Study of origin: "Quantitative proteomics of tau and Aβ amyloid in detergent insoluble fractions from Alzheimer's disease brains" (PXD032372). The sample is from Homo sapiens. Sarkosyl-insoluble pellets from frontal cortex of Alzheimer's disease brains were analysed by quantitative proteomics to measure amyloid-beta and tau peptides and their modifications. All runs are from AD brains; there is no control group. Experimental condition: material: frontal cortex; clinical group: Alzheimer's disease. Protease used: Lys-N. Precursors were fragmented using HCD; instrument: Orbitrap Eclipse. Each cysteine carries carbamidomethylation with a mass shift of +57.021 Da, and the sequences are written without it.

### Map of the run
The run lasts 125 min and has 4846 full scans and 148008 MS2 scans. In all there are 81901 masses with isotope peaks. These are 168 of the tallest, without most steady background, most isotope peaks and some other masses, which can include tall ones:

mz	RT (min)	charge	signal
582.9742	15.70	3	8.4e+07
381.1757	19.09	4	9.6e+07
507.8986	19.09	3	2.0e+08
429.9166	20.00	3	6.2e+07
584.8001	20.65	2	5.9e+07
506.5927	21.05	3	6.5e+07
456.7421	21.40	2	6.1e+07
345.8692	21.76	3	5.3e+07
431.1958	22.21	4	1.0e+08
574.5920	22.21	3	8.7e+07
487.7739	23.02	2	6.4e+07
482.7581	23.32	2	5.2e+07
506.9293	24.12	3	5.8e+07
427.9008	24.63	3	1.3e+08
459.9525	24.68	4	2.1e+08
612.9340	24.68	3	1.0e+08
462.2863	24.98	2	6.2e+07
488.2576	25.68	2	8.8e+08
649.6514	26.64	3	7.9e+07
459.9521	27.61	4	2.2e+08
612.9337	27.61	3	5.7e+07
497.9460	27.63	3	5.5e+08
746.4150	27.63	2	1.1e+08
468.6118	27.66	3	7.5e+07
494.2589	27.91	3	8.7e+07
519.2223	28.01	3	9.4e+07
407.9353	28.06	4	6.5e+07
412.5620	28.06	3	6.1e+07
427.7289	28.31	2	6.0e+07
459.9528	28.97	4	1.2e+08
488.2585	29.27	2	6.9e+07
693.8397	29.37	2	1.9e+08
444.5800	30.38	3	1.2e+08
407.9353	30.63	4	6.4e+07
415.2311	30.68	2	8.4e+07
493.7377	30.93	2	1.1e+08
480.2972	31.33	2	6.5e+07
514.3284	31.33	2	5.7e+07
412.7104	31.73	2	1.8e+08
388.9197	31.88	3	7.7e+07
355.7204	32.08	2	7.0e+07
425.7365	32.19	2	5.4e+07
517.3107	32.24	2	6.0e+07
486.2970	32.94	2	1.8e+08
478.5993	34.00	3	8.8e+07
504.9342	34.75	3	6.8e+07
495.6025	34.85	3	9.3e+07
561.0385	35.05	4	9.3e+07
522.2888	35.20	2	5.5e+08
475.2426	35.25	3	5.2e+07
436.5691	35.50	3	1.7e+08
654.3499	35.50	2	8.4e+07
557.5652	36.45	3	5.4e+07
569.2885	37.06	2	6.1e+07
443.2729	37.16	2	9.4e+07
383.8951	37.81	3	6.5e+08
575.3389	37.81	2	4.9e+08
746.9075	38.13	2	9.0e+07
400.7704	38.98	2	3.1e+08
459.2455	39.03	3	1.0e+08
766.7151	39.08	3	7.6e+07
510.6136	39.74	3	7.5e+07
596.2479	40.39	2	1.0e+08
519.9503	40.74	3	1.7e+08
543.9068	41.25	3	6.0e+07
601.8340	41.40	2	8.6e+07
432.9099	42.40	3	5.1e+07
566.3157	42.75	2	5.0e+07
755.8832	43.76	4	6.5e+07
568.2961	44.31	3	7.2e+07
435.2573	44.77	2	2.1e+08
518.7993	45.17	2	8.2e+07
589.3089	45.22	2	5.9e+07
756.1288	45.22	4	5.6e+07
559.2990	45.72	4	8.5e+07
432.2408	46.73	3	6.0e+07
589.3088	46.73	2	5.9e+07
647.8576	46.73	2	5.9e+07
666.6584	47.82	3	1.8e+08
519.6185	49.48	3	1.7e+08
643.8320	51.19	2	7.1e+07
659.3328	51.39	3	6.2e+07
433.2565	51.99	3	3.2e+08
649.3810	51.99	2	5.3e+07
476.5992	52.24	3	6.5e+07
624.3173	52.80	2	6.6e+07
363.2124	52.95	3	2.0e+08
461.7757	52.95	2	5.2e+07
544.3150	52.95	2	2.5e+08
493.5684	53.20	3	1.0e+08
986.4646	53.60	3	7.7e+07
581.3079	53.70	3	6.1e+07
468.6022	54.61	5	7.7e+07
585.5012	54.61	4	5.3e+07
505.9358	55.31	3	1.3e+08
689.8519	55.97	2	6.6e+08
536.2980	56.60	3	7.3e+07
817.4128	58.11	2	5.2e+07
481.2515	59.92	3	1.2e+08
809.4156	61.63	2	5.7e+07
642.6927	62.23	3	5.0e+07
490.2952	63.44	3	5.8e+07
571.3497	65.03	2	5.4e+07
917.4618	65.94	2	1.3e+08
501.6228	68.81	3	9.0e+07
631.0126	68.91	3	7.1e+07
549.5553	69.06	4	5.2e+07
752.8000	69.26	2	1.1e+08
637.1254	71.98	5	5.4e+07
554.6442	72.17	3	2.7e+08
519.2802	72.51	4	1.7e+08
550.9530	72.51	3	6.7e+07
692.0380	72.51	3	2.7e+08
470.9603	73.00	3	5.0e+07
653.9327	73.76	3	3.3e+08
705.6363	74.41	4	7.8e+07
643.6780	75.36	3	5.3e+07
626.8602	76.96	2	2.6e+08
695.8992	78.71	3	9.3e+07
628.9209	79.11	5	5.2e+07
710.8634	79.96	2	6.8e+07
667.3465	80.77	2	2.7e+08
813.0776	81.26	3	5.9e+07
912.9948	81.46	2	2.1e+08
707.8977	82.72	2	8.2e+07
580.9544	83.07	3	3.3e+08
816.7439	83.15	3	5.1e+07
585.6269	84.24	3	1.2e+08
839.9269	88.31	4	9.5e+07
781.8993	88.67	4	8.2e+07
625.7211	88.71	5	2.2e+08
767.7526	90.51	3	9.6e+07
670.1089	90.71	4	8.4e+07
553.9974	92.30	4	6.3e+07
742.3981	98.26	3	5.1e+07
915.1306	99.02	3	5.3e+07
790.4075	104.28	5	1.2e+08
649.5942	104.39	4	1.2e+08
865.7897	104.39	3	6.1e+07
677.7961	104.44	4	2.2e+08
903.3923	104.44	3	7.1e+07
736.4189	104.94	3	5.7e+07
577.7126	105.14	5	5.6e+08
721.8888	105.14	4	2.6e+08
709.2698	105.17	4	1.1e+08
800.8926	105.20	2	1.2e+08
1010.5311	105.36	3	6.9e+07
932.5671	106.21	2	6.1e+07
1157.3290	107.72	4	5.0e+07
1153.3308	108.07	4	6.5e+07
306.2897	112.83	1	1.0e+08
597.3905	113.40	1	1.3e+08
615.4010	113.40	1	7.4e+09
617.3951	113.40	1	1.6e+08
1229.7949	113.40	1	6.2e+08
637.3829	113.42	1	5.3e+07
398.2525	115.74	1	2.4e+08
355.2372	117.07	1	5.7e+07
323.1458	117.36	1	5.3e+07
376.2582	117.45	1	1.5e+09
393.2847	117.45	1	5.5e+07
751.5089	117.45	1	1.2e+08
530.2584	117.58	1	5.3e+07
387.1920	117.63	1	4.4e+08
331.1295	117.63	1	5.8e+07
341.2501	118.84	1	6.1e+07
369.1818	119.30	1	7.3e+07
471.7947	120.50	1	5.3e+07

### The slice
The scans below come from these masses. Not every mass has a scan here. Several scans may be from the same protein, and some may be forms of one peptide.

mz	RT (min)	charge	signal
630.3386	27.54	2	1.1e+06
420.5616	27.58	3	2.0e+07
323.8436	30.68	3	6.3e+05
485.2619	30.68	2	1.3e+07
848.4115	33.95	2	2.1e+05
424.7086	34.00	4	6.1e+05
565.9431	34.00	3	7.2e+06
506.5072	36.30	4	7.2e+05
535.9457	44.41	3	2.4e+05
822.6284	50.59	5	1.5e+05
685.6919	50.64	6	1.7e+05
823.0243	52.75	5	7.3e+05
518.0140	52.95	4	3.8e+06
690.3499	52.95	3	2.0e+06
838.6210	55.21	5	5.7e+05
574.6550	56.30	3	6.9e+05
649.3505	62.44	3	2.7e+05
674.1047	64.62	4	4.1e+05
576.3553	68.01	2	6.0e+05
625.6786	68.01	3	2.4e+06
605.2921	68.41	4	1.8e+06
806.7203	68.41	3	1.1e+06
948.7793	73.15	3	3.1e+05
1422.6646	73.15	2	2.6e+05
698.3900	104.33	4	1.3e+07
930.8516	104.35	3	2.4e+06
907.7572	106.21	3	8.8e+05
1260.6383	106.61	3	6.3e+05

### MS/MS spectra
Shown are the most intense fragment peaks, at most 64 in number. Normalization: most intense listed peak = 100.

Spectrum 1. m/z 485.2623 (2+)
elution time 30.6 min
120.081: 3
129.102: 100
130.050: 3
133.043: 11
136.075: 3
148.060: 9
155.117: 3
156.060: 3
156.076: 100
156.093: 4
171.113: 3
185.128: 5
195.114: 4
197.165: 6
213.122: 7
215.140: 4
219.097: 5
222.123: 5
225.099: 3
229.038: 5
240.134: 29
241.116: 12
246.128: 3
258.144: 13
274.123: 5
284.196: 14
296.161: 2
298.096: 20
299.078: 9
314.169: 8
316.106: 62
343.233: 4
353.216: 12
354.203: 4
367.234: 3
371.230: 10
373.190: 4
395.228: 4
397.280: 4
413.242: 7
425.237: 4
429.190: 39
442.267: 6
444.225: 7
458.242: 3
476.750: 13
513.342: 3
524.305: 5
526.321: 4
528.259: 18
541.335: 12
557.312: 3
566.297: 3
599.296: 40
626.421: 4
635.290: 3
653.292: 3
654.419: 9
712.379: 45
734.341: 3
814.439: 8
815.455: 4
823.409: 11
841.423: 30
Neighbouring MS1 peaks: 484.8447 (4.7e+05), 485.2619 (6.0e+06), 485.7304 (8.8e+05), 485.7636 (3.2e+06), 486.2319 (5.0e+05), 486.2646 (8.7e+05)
Peptide call: KEIAVLCH
Assignment confidence: 99%
Labelled peaks: C(cam) immonium at 133.043, y1 at 156.076, internal-AV at 171.113, internal-IA at 185.128, b4-17^2 at 213.122, b2-18 at 240.134, b2-17 at 241.116, internal-LC-28 at 246.128, b2 at 258.144, internal-LC at 274.123, internal-IAV at 284.196, internal-EIA-18 at 296.161, y2-18 at 298.096, internal-EIA at 314.169, y2 at 316.106, a3 at 343.233, b3-18 at 353.216, b3-17 at 354.203, b3 at 371.230, internal-VLC at 373.190, internal-IAVL at 397.280, internal-EIAV at 413.242, b4-17 at 425.237, y3 at 429.190, b4 at 442.267, internal-AVLC at 444.225, precursor-17^2 at 476.750, a5 at 513.342, b5-17 at 524.305, y4 at 528.259, b5 at 541.335, y5 at 599.296, a6 at 626.421, b6 at 654.419, y6 at 712.379, b7 at 814.439, y7-18 at 823.409, y7 at 841.423

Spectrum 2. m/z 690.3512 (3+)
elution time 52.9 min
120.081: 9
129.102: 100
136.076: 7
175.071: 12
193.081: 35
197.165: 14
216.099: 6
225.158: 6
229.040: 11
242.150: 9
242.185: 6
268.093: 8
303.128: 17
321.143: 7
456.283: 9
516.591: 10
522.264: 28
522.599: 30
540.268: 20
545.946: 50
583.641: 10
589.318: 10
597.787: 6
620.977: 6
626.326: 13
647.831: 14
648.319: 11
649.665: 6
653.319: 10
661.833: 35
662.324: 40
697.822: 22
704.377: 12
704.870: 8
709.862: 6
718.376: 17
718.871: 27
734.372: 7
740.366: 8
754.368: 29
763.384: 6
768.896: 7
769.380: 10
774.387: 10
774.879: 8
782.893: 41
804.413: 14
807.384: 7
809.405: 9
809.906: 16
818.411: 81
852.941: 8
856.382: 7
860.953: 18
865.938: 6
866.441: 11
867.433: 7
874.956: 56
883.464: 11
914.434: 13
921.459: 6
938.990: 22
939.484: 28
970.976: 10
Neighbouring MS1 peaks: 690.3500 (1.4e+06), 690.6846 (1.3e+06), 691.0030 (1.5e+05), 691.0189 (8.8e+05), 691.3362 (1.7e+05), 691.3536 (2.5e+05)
Peptide call: KLVDYDSARHHLEALQSS
Assignment confidence: 99%
Labelled peaks: Y immonium at 136.076, y2-18 at 175.071, y2 at 193.081, internal-QS at 216.099, b2-17 at 225.158, internal-LQ at 242.150, b2 at 242.185, y3-18 at 303.128, y3 at 321.143, b4 at 456.283, b11-17^2 at 653.319, b11^2 at 661.833, b12-17^2 at 709.862, b12^2 at 718.376, b12^2 iso1 at 718.871, b6 at 734.372, b13-17^2 at 774.387, b13^2 at 782.893, y14^2 at 807.384, b14-18^2 at 809.405, b14-17^2 at 809.906, b14^2 at 818.411, y15-17^2 at 856.382, b15-18^2 at 865.938, y8-18 at 866.441, y8-17 at 867.433, b15^2 at 874.956, y16^2 at 914.434, b16^2 at 938.990, b16^2 iso1 at 939.484, y17^2 at 970.976

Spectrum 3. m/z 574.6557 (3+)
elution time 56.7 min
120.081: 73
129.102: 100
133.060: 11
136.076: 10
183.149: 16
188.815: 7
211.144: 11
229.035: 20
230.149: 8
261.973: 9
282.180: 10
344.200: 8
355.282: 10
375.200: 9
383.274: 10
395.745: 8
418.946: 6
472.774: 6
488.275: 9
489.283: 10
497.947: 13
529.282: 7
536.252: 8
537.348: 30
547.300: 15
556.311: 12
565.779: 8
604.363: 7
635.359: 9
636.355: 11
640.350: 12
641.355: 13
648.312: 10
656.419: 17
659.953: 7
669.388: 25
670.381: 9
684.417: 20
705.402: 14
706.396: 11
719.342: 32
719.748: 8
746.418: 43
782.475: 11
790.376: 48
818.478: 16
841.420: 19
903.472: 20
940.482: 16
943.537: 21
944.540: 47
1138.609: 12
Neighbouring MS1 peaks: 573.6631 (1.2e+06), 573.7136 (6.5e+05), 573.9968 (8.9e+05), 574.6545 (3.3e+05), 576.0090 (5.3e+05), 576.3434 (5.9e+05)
Peptide call: KGLEQLLVGGSHLKEN
Assignment confidence: 90%
Labelled peaks: y1 at 133.060, b3-17 at 282.180, b10-18^2 at 489.283, b5 at 556.311, y5 at 640.350, b6 at 669.388, b7 at 782.475, y8 at 841.420, y9 at 940.482

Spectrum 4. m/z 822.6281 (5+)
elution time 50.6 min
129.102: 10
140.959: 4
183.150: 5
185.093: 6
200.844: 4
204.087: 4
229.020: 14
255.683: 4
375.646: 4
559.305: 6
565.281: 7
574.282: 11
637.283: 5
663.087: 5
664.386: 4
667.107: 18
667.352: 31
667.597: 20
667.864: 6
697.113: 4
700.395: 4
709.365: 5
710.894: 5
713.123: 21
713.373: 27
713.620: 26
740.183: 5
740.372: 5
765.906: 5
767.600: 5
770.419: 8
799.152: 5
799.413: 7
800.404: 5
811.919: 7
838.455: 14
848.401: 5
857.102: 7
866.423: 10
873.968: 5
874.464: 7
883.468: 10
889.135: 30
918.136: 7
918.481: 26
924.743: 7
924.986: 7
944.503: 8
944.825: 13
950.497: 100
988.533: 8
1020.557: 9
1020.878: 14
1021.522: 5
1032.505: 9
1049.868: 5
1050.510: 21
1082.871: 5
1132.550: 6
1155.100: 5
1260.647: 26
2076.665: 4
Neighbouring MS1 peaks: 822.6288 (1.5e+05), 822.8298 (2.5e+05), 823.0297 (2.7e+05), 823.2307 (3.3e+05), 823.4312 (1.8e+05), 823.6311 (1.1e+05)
Peptide call: KTPSPPEEPSPLPSPTASPNHTLAPASPAPARPRSPSQTR
Assignment confidence: 90%
Labelled peaks: internal-PS at 185.093, y16^3 at 559.305, b11-18^2 at 565.281, b11^2 at 574.282, internal-PSPPEE at 637.283, y13^2 at 710.894, y22^3 at 770.419, y23^3 at 799.413, y16^2 at 838.455, b8-18 at 848.401, b8 at 866.423, y17^2 at 873.968, y17^2 iso1 at 874.464, y26^3 at 889.135, y27^3 at 918.136, y28^3 at 950.497, y30^3 at 1020.557, b10-18 at 1032.505, b10 at 1050.510, y22^2 at 1155.100, b12 at 1260.647

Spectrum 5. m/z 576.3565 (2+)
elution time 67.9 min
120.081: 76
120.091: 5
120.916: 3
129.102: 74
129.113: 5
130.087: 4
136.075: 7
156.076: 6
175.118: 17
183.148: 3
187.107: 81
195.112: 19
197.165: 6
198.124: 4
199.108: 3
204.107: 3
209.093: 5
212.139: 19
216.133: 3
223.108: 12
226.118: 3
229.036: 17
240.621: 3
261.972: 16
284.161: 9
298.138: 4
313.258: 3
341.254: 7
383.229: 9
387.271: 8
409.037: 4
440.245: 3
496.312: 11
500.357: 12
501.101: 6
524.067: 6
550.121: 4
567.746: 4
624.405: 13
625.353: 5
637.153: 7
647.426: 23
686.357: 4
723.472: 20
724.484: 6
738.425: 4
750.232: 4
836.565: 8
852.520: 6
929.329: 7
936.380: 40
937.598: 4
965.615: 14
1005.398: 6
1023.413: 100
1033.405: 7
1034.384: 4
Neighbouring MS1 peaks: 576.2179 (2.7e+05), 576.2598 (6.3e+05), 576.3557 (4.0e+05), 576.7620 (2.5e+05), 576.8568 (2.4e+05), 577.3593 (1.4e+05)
Peptide call: KVIPSVVIEPA
Assignment confidence: 99%
Labelled peaks: y2 at 187.107, y3-18 at 298.138, a3 at 313.258, b3 at 341.254, b6 at 624.405, b7 at 723.472, b8 at 836.565, b9 at 965.615

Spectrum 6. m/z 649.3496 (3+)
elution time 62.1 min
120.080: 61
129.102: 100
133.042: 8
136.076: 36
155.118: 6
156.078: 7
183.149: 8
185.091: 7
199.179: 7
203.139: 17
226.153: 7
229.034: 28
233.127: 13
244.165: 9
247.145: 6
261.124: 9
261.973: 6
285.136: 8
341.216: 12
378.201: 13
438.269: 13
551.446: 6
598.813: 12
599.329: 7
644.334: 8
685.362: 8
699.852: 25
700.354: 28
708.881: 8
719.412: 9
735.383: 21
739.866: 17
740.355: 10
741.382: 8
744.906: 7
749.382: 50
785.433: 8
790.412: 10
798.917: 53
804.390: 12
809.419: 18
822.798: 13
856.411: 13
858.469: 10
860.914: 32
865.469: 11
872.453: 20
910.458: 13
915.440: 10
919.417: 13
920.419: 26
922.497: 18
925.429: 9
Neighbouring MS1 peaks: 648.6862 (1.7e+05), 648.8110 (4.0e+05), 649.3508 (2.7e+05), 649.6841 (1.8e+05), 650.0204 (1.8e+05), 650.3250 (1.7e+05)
Peptide call: KAEEQVQATRQEVVFLA
Assignment confidence: 90%
Labelled peaks: F immonium at 120.080, y2 at 203.139, b5-17^2 at 285.136, b6 at 685.362, b12^2 at 699.852, b12^2 iso1 at 700.354, y13^2 at 744.906, b13^2 at 749.382, b14-17^2 at 790.412, b14^2 at 798.917, y14^2 at 809.419, b15^2 at 872.453

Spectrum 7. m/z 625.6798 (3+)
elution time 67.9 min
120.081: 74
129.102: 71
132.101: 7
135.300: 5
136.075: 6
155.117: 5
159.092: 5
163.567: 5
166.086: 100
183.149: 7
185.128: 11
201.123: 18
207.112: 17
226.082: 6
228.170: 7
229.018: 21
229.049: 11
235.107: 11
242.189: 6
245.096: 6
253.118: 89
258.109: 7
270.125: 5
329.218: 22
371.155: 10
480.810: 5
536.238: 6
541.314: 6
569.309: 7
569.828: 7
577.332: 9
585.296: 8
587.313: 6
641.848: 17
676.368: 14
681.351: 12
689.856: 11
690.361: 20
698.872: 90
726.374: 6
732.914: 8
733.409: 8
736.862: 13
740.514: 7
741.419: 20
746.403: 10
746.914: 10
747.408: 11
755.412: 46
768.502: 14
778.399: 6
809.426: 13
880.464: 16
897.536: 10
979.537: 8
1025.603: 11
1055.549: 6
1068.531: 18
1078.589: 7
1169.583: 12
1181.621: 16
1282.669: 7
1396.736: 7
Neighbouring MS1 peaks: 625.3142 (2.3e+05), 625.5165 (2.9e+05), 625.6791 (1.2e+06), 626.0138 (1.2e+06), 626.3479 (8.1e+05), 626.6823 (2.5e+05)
Peptide call: KVTPTKELQQENIISF
Assignment confidence: 99%
Labelled peaks: F immonium at 120.081, y1 at 166.086, internal-VT at 201.123, b2 at 228.170, y2-18 at 235.107, y2 at 253.118, internal-QE at 258.109, b3 at 329.218, b10^2 at 577.332, b11^2 at 641.848, b12-17^2 at 690.361, b12^2 at 698.872, b13-18^2 at 746.403, b13^2 at 755.412, b8 at 897.536, b9 at 1025.603, b12 at 1396.736

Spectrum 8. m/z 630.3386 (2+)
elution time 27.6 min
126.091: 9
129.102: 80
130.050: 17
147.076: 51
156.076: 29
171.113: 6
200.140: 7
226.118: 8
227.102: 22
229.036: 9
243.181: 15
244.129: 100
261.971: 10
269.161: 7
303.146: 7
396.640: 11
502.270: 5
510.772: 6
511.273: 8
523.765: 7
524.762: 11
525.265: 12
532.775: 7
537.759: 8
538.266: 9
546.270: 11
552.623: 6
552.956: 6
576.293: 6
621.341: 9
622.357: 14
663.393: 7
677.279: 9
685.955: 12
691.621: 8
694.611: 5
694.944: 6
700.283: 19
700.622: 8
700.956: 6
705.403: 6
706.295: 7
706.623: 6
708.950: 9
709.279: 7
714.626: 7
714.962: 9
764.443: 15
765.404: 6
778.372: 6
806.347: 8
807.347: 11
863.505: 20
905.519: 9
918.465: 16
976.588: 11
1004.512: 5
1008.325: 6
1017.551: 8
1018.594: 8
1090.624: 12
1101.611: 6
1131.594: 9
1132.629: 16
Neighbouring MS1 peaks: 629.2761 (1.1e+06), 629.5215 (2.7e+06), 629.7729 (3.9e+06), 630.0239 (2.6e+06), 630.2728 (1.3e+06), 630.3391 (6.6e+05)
Peptide call: KNVSSLEAKFH
Assignment confidence: 90%
Labelled peaks: y1 at 156.076, b2-17 at 226.118, y2 at 303.146, y4 at 502.270, precursor-18^2 at 621.341, y8 at 918.465, y9 at 1017.551, y10 at 1131.594

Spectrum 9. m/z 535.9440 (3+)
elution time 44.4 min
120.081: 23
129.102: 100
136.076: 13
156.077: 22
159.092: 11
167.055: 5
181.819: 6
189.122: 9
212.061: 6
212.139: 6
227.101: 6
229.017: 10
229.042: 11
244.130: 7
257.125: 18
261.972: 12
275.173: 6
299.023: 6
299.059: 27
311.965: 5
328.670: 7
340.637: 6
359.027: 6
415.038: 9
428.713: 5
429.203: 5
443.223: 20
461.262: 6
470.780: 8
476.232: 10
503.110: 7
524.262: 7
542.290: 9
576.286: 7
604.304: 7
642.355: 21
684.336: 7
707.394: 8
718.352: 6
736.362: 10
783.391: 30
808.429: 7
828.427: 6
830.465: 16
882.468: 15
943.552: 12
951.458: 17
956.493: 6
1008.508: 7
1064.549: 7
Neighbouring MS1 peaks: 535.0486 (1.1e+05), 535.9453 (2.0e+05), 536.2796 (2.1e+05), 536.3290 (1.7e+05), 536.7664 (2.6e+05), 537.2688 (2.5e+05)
Peptide call: KAHQLEEDIVSVTH
Assignment confidence: 90%
Labelled peaks: y1 at 156.077, y2 at 257.125, y4 at 443.223, b8^2 at 476.232, b9-17^2 at 524.262, y5 at 542.290, b6 at 707.394, b8 at 951.458, b9 at 1064.549

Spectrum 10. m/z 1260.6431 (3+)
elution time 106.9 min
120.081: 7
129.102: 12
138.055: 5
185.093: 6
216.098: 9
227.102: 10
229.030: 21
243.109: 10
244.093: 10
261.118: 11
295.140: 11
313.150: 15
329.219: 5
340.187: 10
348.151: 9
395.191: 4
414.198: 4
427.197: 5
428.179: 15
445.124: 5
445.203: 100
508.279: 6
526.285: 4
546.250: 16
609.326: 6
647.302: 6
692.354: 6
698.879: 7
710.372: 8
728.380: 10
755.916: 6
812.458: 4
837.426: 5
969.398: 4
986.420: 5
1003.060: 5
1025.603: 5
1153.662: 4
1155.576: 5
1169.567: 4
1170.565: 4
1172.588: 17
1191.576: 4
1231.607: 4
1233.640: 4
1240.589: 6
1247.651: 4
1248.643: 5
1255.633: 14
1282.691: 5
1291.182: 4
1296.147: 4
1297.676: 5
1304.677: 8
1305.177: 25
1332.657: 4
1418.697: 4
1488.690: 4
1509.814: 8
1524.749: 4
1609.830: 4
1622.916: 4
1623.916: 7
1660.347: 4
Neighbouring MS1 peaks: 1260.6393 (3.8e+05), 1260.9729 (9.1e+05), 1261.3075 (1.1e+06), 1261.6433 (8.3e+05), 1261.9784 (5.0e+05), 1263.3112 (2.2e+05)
Compared with scan 7, this peptide measures about 1904.89 Da heavier. The peaks in common include that scan's b3, b9 and b12^2.
Peptide call: KVTPTKELQQENIISFFEDNFVPEISVTTPSQN
Assignment confidence: 90%
Labelled peaks: F immonium at 120.081, internal-PS at 185.093, internal-SQ at 216.098, internal-PE at 227.102, y2-18 at 243.109, y2-17 at 244.093, y2 at 261.118, internal-PSQ-18 at 295.140, internal-PSQ at 313.150, b3 at 329.219, internal-PEI at 340.187, y3 at 348.151, internal-TPSQ at 414.198, y4-18 at 427.197, y4-17 at 428.179, y4 at 445.203, internal-PEISV at 526.285, y5 at 546.250, y6 at 647.302, b12^2 at 698.879, b9 at 1025.603, b10 at 1153.662, y11 at 1172.588, b11 at 1282.691, b22-17^2 at 1296.147, b22^2 at 1304.677, y13 at 1418.697, b13 at 1509.814, b14 at 1622.916, b14 iso1 at 1623.916

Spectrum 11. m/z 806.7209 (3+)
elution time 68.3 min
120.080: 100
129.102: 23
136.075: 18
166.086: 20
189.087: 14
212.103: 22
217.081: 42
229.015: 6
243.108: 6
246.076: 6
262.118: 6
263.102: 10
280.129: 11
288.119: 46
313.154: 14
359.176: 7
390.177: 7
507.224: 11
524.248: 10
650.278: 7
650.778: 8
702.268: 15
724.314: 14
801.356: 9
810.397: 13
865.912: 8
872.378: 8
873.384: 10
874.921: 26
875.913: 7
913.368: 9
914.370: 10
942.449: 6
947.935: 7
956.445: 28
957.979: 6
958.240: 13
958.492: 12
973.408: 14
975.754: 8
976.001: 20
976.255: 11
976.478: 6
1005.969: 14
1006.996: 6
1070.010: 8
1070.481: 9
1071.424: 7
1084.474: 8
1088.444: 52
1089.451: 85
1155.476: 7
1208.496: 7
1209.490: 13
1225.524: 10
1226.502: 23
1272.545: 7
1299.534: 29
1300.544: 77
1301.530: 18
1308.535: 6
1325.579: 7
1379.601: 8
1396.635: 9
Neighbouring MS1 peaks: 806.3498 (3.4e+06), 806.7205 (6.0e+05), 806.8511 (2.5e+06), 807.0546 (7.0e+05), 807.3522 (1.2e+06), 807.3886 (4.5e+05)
Peptide call: KLGKADETKDEQFEEYVQNF
Assignment confidence: 90%
Labelled peaks: F immonium at 120.080, Y immonium at 136.075, y1 at 166.086, y2-18 at 262.118, y2-17 at 263.102, y2 at 280.129, y3-18 at 390.177, b14^2 at 810.397, b15-18^2 at 865.912, b15^2 at 874.921, b16-17^2 at 947.935, b16^2 at 956.445, b18^2 at 1070.010

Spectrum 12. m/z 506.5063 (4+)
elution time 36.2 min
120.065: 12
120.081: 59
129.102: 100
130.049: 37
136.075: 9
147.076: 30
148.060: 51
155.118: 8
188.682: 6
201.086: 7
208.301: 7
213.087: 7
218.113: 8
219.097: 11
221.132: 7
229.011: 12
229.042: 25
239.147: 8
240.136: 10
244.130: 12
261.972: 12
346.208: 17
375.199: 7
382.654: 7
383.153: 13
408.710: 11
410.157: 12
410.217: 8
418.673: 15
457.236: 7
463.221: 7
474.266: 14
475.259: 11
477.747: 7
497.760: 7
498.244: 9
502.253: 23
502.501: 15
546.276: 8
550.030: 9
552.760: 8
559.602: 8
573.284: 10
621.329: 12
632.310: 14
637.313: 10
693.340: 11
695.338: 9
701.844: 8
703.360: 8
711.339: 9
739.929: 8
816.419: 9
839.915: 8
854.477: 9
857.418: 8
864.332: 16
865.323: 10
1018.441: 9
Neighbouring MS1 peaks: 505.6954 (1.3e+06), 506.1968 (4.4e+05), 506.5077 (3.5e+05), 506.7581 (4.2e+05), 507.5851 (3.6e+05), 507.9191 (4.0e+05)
Peptide call: KDESRISKAEEEFQKAQ
Assignment confidence: 99%
Labelled peaks: F immonium at 120.081, y1-17 at 130.049, y1 at 147.076, y2-17 at 201.086, y2 at 218.113, b2 at 244.130, y3 at 346.208, b7^2 at 408.710, y4-17 at 457.236, y4 at 474.266, precursor-17^4 at 502.253, precursor-17^4 iso1 at 502.501, y5 at 621.329, y16^3 at 632.310, b11^2 at 637.313, b12-17^2 at 693.340, b12^2 at 701.844, b7 at 816.419

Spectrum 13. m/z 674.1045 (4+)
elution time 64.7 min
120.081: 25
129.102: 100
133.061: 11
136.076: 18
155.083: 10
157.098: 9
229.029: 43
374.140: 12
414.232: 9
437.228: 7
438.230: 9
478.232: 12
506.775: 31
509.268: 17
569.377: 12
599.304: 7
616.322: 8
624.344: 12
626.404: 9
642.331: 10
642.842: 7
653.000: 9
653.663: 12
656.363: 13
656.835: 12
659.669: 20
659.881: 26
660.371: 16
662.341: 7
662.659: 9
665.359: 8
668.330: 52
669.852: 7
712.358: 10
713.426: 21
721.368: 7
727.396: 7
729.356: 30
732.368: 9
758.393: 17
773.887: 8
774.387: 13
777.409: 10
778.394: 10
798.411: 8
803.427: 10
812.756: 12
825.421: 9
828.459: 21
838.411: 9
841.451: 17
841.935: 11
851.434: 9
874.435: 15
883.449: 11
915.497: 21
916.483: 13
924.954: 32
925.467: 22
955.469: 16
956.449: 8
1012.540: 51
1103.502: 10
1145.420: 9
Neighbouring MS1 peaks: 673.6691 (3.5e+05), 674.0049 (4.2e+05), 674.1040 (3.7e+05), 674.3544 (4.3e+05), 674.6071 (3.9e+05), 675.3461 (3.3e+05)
Peptide call: KLGDQHADKAFTIQGAPSDSGPLRIA
Assignment confidence: 90%
Labelled peaks: F immonium at 120.081, b4 at 414.232, b12^3 at 438.230, y10^2 at 506.775, y5 at 569.377, y6 at 626.404, b12^2 at 656.835, precursor-17^4 at 669.852, y7 at 713.426, b7-18 at 732.368, b14^2 at 777.409, y8 at 828.459, b16^2 at 841.451, y17-18^2 at 841.935, y9 at 915.497, b18-17^2 at 924.954, y10 at 1012.540

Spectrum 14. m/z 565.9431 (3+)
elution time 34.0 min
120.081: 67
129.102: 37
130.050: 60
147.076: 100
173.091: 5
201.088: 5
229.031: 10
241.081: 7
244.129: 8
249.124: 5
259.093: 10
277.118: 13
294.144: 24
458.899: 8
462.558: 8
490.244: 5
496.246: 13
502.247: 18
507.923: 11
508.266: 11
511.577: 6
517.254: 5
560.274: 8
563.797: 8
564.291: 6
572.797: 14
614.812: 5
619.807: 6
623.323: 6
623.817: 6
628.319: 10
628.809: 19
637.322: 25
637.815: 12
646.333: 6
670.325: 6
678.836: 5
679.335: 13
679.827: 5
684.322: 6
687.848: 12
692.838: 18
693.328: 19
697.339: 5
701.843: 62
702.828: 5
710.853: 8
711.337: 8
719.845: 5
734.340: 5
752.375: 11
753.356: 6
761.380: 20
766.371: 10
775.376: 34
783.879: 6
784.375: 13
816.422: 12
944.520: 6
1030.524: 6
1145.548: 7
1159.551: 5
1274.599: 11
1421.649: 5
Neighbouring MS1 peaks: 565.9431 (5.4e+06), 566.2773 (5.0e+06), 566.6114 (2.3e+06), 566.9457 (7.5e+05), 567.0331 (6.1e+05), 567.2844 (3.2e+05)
Relative to scan 12, the neutral mass is about 327.19 Da lighter. Recurring here: that scan's b2, b7, b11^2, b12^2 and y1. Shifted by that mass: that scan's y5 to 294.144 (y2 here).
Peptide call: KDESRISKAEEEFQ
Assignment confidence: 99%
Labelled peaks: F immonium at 120.081, y1-17 at 130.050, y1 at 147.076, internal-AE-28 at 173.091, internal-AE at 201.088, internal-EE-18 at 241.081, b2 at 244.129, internal-EE at 259.093, y2-17 at 277.118, y2 at 294.144, precursor-17^3 at 560.274, b10-18^2 at 563.797, b10-17^2 at 564.291, b10^2 at 572.797, b11-18^2 at 628.319, b11-17^2 at 628.809, b11^2 at 637.322, b12-18^2 at 692.838, b12-17^2 at 693.328, b12^2 at 701.843, b13-18^2 at 766.371, b13^2 at 775.376, b7 at 816.422, b8 at 944.520

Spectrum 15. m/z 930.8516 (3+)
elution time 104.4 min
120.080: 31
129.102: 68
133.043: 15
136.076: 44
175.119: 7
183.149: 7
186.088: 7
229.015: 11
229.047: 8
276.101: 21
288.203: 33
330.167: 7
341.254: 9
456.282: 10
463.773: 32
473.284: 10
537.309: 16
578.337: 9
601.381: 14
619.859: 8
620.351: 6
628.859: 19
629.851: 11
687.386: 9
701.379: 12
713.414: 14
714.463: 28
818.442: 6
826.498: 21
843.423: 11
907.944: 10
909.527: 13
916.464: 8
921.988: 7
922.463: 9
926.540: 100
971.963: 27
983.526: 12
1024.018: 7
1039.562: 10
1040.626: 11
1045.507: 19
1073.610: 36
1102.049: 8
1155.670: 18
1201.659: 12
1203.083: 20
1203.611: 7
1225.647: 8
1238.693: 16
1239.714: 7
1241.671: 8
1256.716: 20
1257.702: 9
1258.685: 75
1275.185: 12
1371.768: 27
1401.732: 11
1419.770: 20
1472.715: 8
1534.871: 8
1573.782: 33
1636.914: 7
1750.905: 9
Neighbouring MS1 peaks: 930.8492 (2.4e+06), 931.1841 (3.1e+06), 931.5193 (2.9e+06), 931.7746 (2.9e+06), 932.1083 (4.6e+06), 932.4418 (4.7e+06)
Peptide call: KLVDGSLLTLDTYLGQFPDIKNRIA
Assignment confidence: 99%
Labelled peaks: F immonium at 120.080, Y immonium at 136.076, internal-GQ at 186.088, internal-TLD at 330.167, b3 at 341.254, b4 at 456.282, y8^2 at 463.773, y4 at 473.284, y9^2 at 537.309, b11^2 at 578.337, y5 at 601.381, b12-18^2 at 619.859, b12-17^2 at 620.351, b12^2 at 628.859, y11^2 at 629.851, b13-18^2 at 701.379, b7 at 713.414, y6 at 714.463, y14^2 at 818.442, b8 at 826.498, b9-18 at 909.527, y8 at 926.540, y18^2 at 1039.562, b10 at 1040.626, y9 at 1073.610, b11 at 1155.670, y10 at 1201.659, y22^2 at 1225.647, b12-18 at 1238.693, y11-17 at 1241.671, b12 at 1256.716, y11 at 1258.685, y23^2 at 1275.185, y12 at 1371.768, b13 at 1419.770, y15 at 1750.905

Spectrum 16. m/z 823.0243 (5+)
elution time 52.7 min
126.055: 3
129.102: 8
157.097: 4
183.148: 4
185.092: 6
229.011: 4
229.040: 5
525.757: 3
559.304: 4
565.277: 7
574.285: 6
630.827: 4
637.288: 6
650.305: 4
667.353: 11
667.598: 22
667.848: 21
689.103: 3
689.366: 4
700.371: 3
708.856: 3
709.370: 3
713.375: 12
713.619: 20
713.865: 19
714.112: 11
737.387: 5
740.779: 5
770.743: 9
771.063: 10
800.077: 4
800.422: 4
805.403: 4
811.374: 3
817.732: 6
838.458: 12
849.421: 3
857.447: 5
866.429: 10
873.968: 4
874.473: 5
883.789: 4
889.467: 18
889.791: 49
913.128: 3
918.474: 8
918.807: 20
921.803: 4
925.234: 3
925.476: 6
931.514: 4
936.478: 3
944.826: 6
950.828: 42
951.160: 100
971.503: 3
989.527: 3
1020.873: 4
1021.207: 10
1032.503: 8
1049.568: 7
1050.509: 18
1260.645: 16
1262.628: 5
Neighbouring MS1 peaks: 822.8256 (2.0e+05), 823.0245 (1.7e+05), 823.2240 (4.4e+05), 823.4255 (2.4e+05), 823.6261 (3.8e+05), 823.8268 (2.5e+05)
Peptide call: KTPSPPEEPSPLPSPTASPN(deam)HTLAPASPAPARPRSPSQTR via the M+1 peak
Assignment confidence: 80%
Alternative assignments: KTPSPPEEPSPLPSPTASPNHTLAPASPAPARPRSPSQTR via the M+2 peak, 10%
Labelled peaks for the first candidate: b10^2 at 525.757, y16^3 at 559.304, b11-18^2 at 565.277, b11^2 at 574.285, b12^2 at 630.827, b14-18^2 at 713.865, b7 at 737.387, y22^3 at 770.743, y16^2 at 838.458, b17^2 at 857.447, b8 at 866.429, y17^2 at 873.968, y17^2 iso1 at 874.473, y26^3 at 889.467, y27^3 at 918.474, y27^3 iso1 at 918.807, y28^3 at 950.828, y28^3 iso1 at 951.160, y30^3 at 1020.873, y30^3 iso1 at 1021.207, b10-18 at 1032.503, y20^2 at 1049.568, b10 at 1050.509, b12 at 1260.645

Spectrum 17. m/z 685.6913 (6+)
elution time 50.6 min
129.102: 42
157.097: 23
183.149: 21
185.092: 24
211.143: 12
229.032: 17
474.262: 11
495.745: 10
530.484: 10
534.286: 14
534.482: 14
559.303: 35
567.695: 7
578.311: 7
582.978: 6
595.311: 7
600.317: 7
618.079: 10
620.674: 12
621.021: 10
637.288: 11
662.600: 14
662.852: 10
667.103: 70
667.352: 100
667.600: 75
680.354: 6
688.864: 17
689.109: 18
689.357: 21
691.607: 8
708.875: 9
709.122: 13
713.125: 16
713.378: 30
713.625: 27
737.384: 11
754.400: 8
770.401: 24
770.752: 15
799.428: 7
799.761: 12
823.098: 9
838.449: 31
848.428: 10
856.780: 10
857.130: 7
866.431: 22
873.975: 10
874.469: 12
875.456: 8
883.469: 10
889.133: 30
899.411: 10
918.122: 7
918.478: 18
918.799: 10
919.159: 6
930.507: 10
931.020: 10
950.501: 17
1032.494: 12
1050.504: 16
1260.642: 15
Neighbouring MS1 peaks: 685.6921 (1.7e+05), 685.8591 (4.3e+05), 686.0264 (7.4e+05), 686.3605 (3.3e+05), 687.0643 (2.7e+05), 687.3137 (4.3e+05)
Same neutral mass as scan 4, in a different charge state and at about the same time. Recurring here: that scan's b12, y16^2, y16^3, y17^2, y22^3, y23^3, y26^3 and y28^3.
Peptide call: KTPSPPEEPSPLPSPTASPNHTLAPASPAPARPRSPSQTR
Assignment confidence: 90%
Labelled peaks: y13^3 at 474.262, y9-17^2 at 534.286, y16^3 at 559.303, y10^2 at 578.311, y17^3 at 582.978, y18^3 at 620.674, b7 at 737.384, y14^2 at 754.400, y22^3 at 770.401, y23^3 at 799.428, y23^3 iso1 at 799.761, y24^3 at 823.098, y16^2 at 838.449, b8-18 at 848.428, y25^3 at 856.780, b8 at 866.431, y17^2 at 873.975, y17^2 iso1 at 874.469, y26^3 at 889.133, y18^2 at 930.507, y28^3 at 950.501, b10-18 at 1032.494, b10 at 1050.504, b12 at 1260.642

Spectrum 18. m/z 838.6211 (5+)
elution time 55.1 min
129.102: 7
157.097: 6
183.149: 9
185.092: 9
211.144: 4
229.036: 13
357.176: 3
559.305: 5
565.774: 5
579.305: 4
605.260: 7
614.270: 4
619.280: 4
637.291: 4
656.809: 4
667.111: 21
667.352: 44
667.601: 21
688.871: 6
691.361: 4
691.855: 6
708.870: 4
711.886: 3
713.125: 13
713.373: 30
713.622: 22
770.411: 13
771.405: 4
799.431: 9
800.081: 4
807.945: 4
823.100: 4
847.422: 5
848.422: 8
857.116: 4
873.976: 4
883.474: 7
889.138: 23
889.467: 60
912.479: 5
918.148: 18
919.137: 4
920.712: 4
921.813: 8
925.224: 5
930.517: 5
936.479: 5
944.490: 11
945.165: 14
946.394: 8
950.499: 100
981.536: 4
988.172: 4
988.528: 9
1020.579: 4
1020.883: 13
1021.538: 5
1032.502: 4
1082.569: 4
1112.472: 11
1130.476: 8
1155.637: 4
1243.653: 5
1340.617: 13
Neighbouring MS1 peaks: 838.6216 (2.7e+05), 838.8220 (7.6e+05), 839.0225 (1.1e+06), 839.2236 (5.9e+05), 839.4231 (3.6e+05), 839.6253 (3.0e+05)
Peptide call: KTPS(ph)PPEEPSPLPSPTASPNHTLAPASPAPARPRSPSQTR
Assignment confidence: 45%
Alternative assignments: KT(ph)PSPPEEPSPLPSPTASPNHTLAPASPAPARPRSPSQTR, 40%
Labelled peaks for the first candidate: internal-SPTA at 357.176, y16^3 at 559.305, b11-18^2 at 605.260, b11^2 at 614.270, y22^3 at 770.411, y23^3 at 799.431, y24^3 at 823.100, b8-98 at 848.422, y17^2 at 873.976, y26^3 at 889.138, y26^3 iso1 at 889.467, y27^3 at 918.148, y18^2 at 930.517, b8 at 946.394, y28^3 at 950.499, b10-98 at 1032.502, b10-18 at 1112.472, b10 at 1130.476, y10 at 1155.637, b12 at 1340.617

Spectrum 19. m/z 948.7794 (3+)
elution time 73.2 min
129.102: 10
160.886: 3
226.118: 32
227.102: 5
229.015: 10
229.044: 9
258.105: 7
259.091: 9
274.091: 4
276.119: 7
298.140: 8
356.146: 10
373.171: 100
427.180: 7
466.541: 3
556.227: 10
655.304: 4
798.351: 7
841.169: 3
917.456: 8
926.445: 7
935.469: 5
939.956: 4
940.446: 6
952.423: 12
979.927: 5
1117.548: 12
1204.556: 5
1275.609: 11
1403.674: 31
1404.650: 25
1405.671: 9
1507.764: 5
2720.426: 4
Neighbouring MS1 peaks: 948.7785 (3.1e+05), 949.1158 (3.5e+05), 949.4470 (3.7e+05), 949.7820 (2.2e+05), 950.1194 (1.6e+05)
Peptide call: KIGTETTEGAESAQPEAEELEATVPQE
Assignment confidence: 90%
Labelled peaks: internal-QP at 226.118, internal-PE at 227.102, y2-18 at 258.105, y2-17 at 259.091, y2 at 276.119, internal-PEA at 298.140, y3-17 at 356.146, y3 at 373.171, internal-PEAE at 427.180, internal-PEAEE at 556.227, b9 at 917.456, b19^2 at 979.927, b11 at 1117.548, b12 at 1204.556, b13 at 1275.609, b14 at 1403.674

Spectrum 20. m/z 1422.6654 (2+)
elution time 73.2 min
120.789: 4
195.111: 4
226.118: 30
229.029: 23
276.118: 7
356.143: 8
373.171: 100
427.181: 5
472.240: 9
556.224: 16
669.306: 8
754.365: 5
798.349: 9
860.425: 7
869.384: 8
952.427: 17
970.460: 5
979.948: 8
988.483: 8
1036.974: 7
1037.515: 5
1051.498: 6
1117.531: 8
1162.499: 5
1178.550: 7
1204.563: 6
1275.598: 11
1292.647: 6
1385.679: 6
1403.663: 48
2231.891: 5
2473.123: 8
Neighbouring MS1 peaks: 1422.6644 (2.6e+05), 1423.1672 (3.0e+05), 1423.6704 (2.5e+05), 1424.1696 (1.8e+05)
Same neutral mass as scan 19, at another charge and at about the same time. The peaks in common include that scan's b11, b12, b13, b14, b19^2, y2 and y3.
Peptide call: KIGTETTEGAESAQPEAEELEATVPQE
Assignment confidence: 90%
Labelled peaks: internal-QP at 226.118, y2 at 276.118, y3-17 at 356.143, y3 at 373.171, internal-PEAE at 427.181, y4 at 472.240, internal-PEAEE at 556.224, internal-PEAEEL at 669.306, b8 at 860.425, b19^2 at 979.948, b10 at 988.483, b11 at 1117.531, b23-17^2 at 1178.550, b12 at 1204.563, b13 at 1275.598, b14 at 1403.663

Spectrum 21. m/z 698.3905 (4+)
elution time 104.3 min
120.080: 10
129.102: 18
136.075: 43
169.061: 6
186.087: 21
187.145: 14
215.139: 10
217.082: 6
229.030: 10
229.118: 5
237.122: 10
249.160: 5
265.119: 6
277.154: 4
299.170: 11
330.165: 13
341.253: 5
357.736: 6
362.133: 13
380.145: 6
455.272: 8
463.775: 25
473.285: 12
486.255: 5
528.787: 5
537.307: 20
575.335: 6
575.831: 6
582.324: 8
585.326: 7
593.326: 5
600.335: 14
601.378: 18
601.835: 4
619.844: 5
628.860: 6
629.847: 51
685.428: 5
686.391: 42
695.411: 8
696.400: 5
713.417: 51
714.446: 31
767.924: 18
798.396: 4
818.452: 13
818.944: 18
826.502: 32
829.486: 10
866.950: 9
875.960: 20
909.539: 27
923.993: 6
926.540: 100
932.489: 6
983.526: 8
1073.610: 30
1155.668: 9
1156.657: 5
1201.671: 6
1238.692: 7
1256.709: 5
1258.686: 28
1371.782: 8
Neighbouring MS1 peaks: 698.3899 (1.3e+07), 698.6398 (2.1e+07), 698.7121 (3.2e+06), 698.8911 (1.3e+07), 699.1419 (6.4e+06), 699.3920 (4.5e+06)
The same neutral mass as scan 15, at another charge and at about the same time. The peaks in common include that scan's y8^2, y9, y9^2, y10, y11, y11^2, y12 and y14^2.
Peptide call: KLVDGSLLTLDTYLGQFPDIKNRIA
Assignment confidence: 99%
Labelled peaks: F immonium at 120.080, Y immonium at 136.075, internal-GQ at 186.087, internal-LT-28 at 187.145, internal-LT at 215.139, internal-DT at 217.082, internal-LD at 229.118, internal-TY-28 at 237.122, internal-YL-28 at 249.160, internal-TY at 265.119, internal-YL at 277.154, internal-LGQ at 299.170, internal-TLD at 330.165, b3 at 341.253, y6^2 at 357.736, internal-DTY-18 at 362.133, internal-DTY at 380.145, b9-18^2 at 455.272, y8^2 at 463.775, y4 at 473.285, y9-17^2 at 528.787, y9^2 at 537.307, b6-18 at 582.324, b6 at 600.335, y5 at 601.378, b12-18^2 at 619.844, b12^2 at 628.860, y11^2 at 629.847, a7 at 685.428, y12^2 at 686.391, b7-18 at 695.411, b7-17 at 696.400, b7 at 713.417, y13^2 at 767.924, y14^2 at 818.452, b8 at 826.502, y7 at 829.486, y15-18^2 at 866.950, y15^2 at 875.960, b9-18 at 909.539, b17-18^2 at 923.993, y8 at 926.540, y16^2 at 932.489, y9 at 1073.610, b11 at 1155.668, y10 at 1201.671, b12-18 at 1238.692, b12 at 1256.709, y11 at 1258.686, y12 at 1371.782

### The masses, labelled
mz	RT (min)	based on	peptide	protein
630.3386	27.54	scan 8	KNVSSLEAKFH	AMPH
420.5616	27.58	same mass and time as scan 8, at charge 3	KNVSSLEAKFH	AMPH
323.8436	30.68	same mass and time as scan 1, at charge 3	KEIAVLCH	AMPH
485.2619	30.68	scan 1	KEIAVLCH	AMPH
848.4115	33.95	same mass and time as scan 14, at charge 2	KDESRISKAEEEFQ	AMPH
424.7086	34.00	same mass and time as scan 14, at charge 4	KDESRISKAEEEFQ	AMPH
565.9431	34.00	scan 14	KDESRISKAEEEFQ	AMPH
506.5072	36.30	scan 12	KDESRISKAEEEFQKAQ	AMPH
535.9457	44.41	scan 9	KAHQLEEDIVSVTH	TAX1BP1
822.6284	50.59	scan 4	KTPSPPEEPSPLPSPTASPNHTLAPASPAPARPRSPSQTR	AMPH
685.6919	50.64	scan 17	KTPSPPEEPSPLPSPTASPNHTLAPASPAPARPRSPSQTR	AMPH
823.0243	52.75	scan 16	KTPSPPEEPSPLPSPTASPN(deam)HTLAPASPAPARPRSPSQTR via the M+1 peak (uncertain)	AMPH
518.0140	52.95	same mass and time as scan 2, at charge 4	KLVDYDSARHHLEALQSS	AMPH
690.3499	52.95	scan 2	KLVDYDSARHHLEALQSS	AMPH
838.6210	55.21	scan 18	KTPS(ph)PPEEPSPLPSPTASPNHTLAPASPAPARPRSPSQTR (site uncertain)	AMPH
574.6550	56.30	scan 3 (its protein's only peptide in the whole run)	KGLEQLLVGGSHLKEN	COL6A1 (rests on one peptide)
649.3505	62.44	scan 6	KAEEQVQATRQEVVFLA	TAX1BP1
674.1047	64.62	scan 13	KLGDQHADKAFTIQGAPSDSGPLRIA	AMPH
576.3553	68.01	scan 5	KVIPSVVIEPA	AMPH
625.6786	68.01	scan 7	KVTPTKELQQENIISF	AMPH
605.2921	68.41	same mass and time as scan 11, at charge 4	KLGKADETKDEQFEEYVQNF	AMPH
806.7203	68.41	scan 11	KLGKADETKDEQFEEYVQNF	AMPH
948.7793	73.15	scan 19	KIGTETTEGAESAQPEAEELEATVPQE	AMPH
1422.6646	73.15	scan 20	KIGTETTEGAESAQPEAEELEATVPQE	AMPH
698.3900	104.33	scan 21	KLVDGSLLTLDTYLGQFPDIKNRIA	AMPH
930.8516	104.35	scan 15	KLVDGSLLTLDTYLGQFPDIKNRIA	AMPH
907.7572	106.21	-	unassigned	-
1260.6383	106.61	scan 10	KVTPTKELQQENIISFFEDNFVPEISVTTPSQN	AMPH

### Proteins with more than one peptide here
- Scans 1, 2, 4, 5, 7, 8, 10, 11, 12, 13, 14, 15, 16, 17, 18, 19, 20 and 21: 13 peptides of Amphiphysin (AMPH, P49418). These scans cover residues 27-46, 112-136, 141-158, 161-177, 207-225, 233-298, 308-340 and 511-548 of its 695 residues.
- Scans 6 and 9: 2 peptides of Tax1-binding protein 1 (TAX1BP1, Q86VP1). These scans cover residues 230-243 and 358-374 of its 789 residues.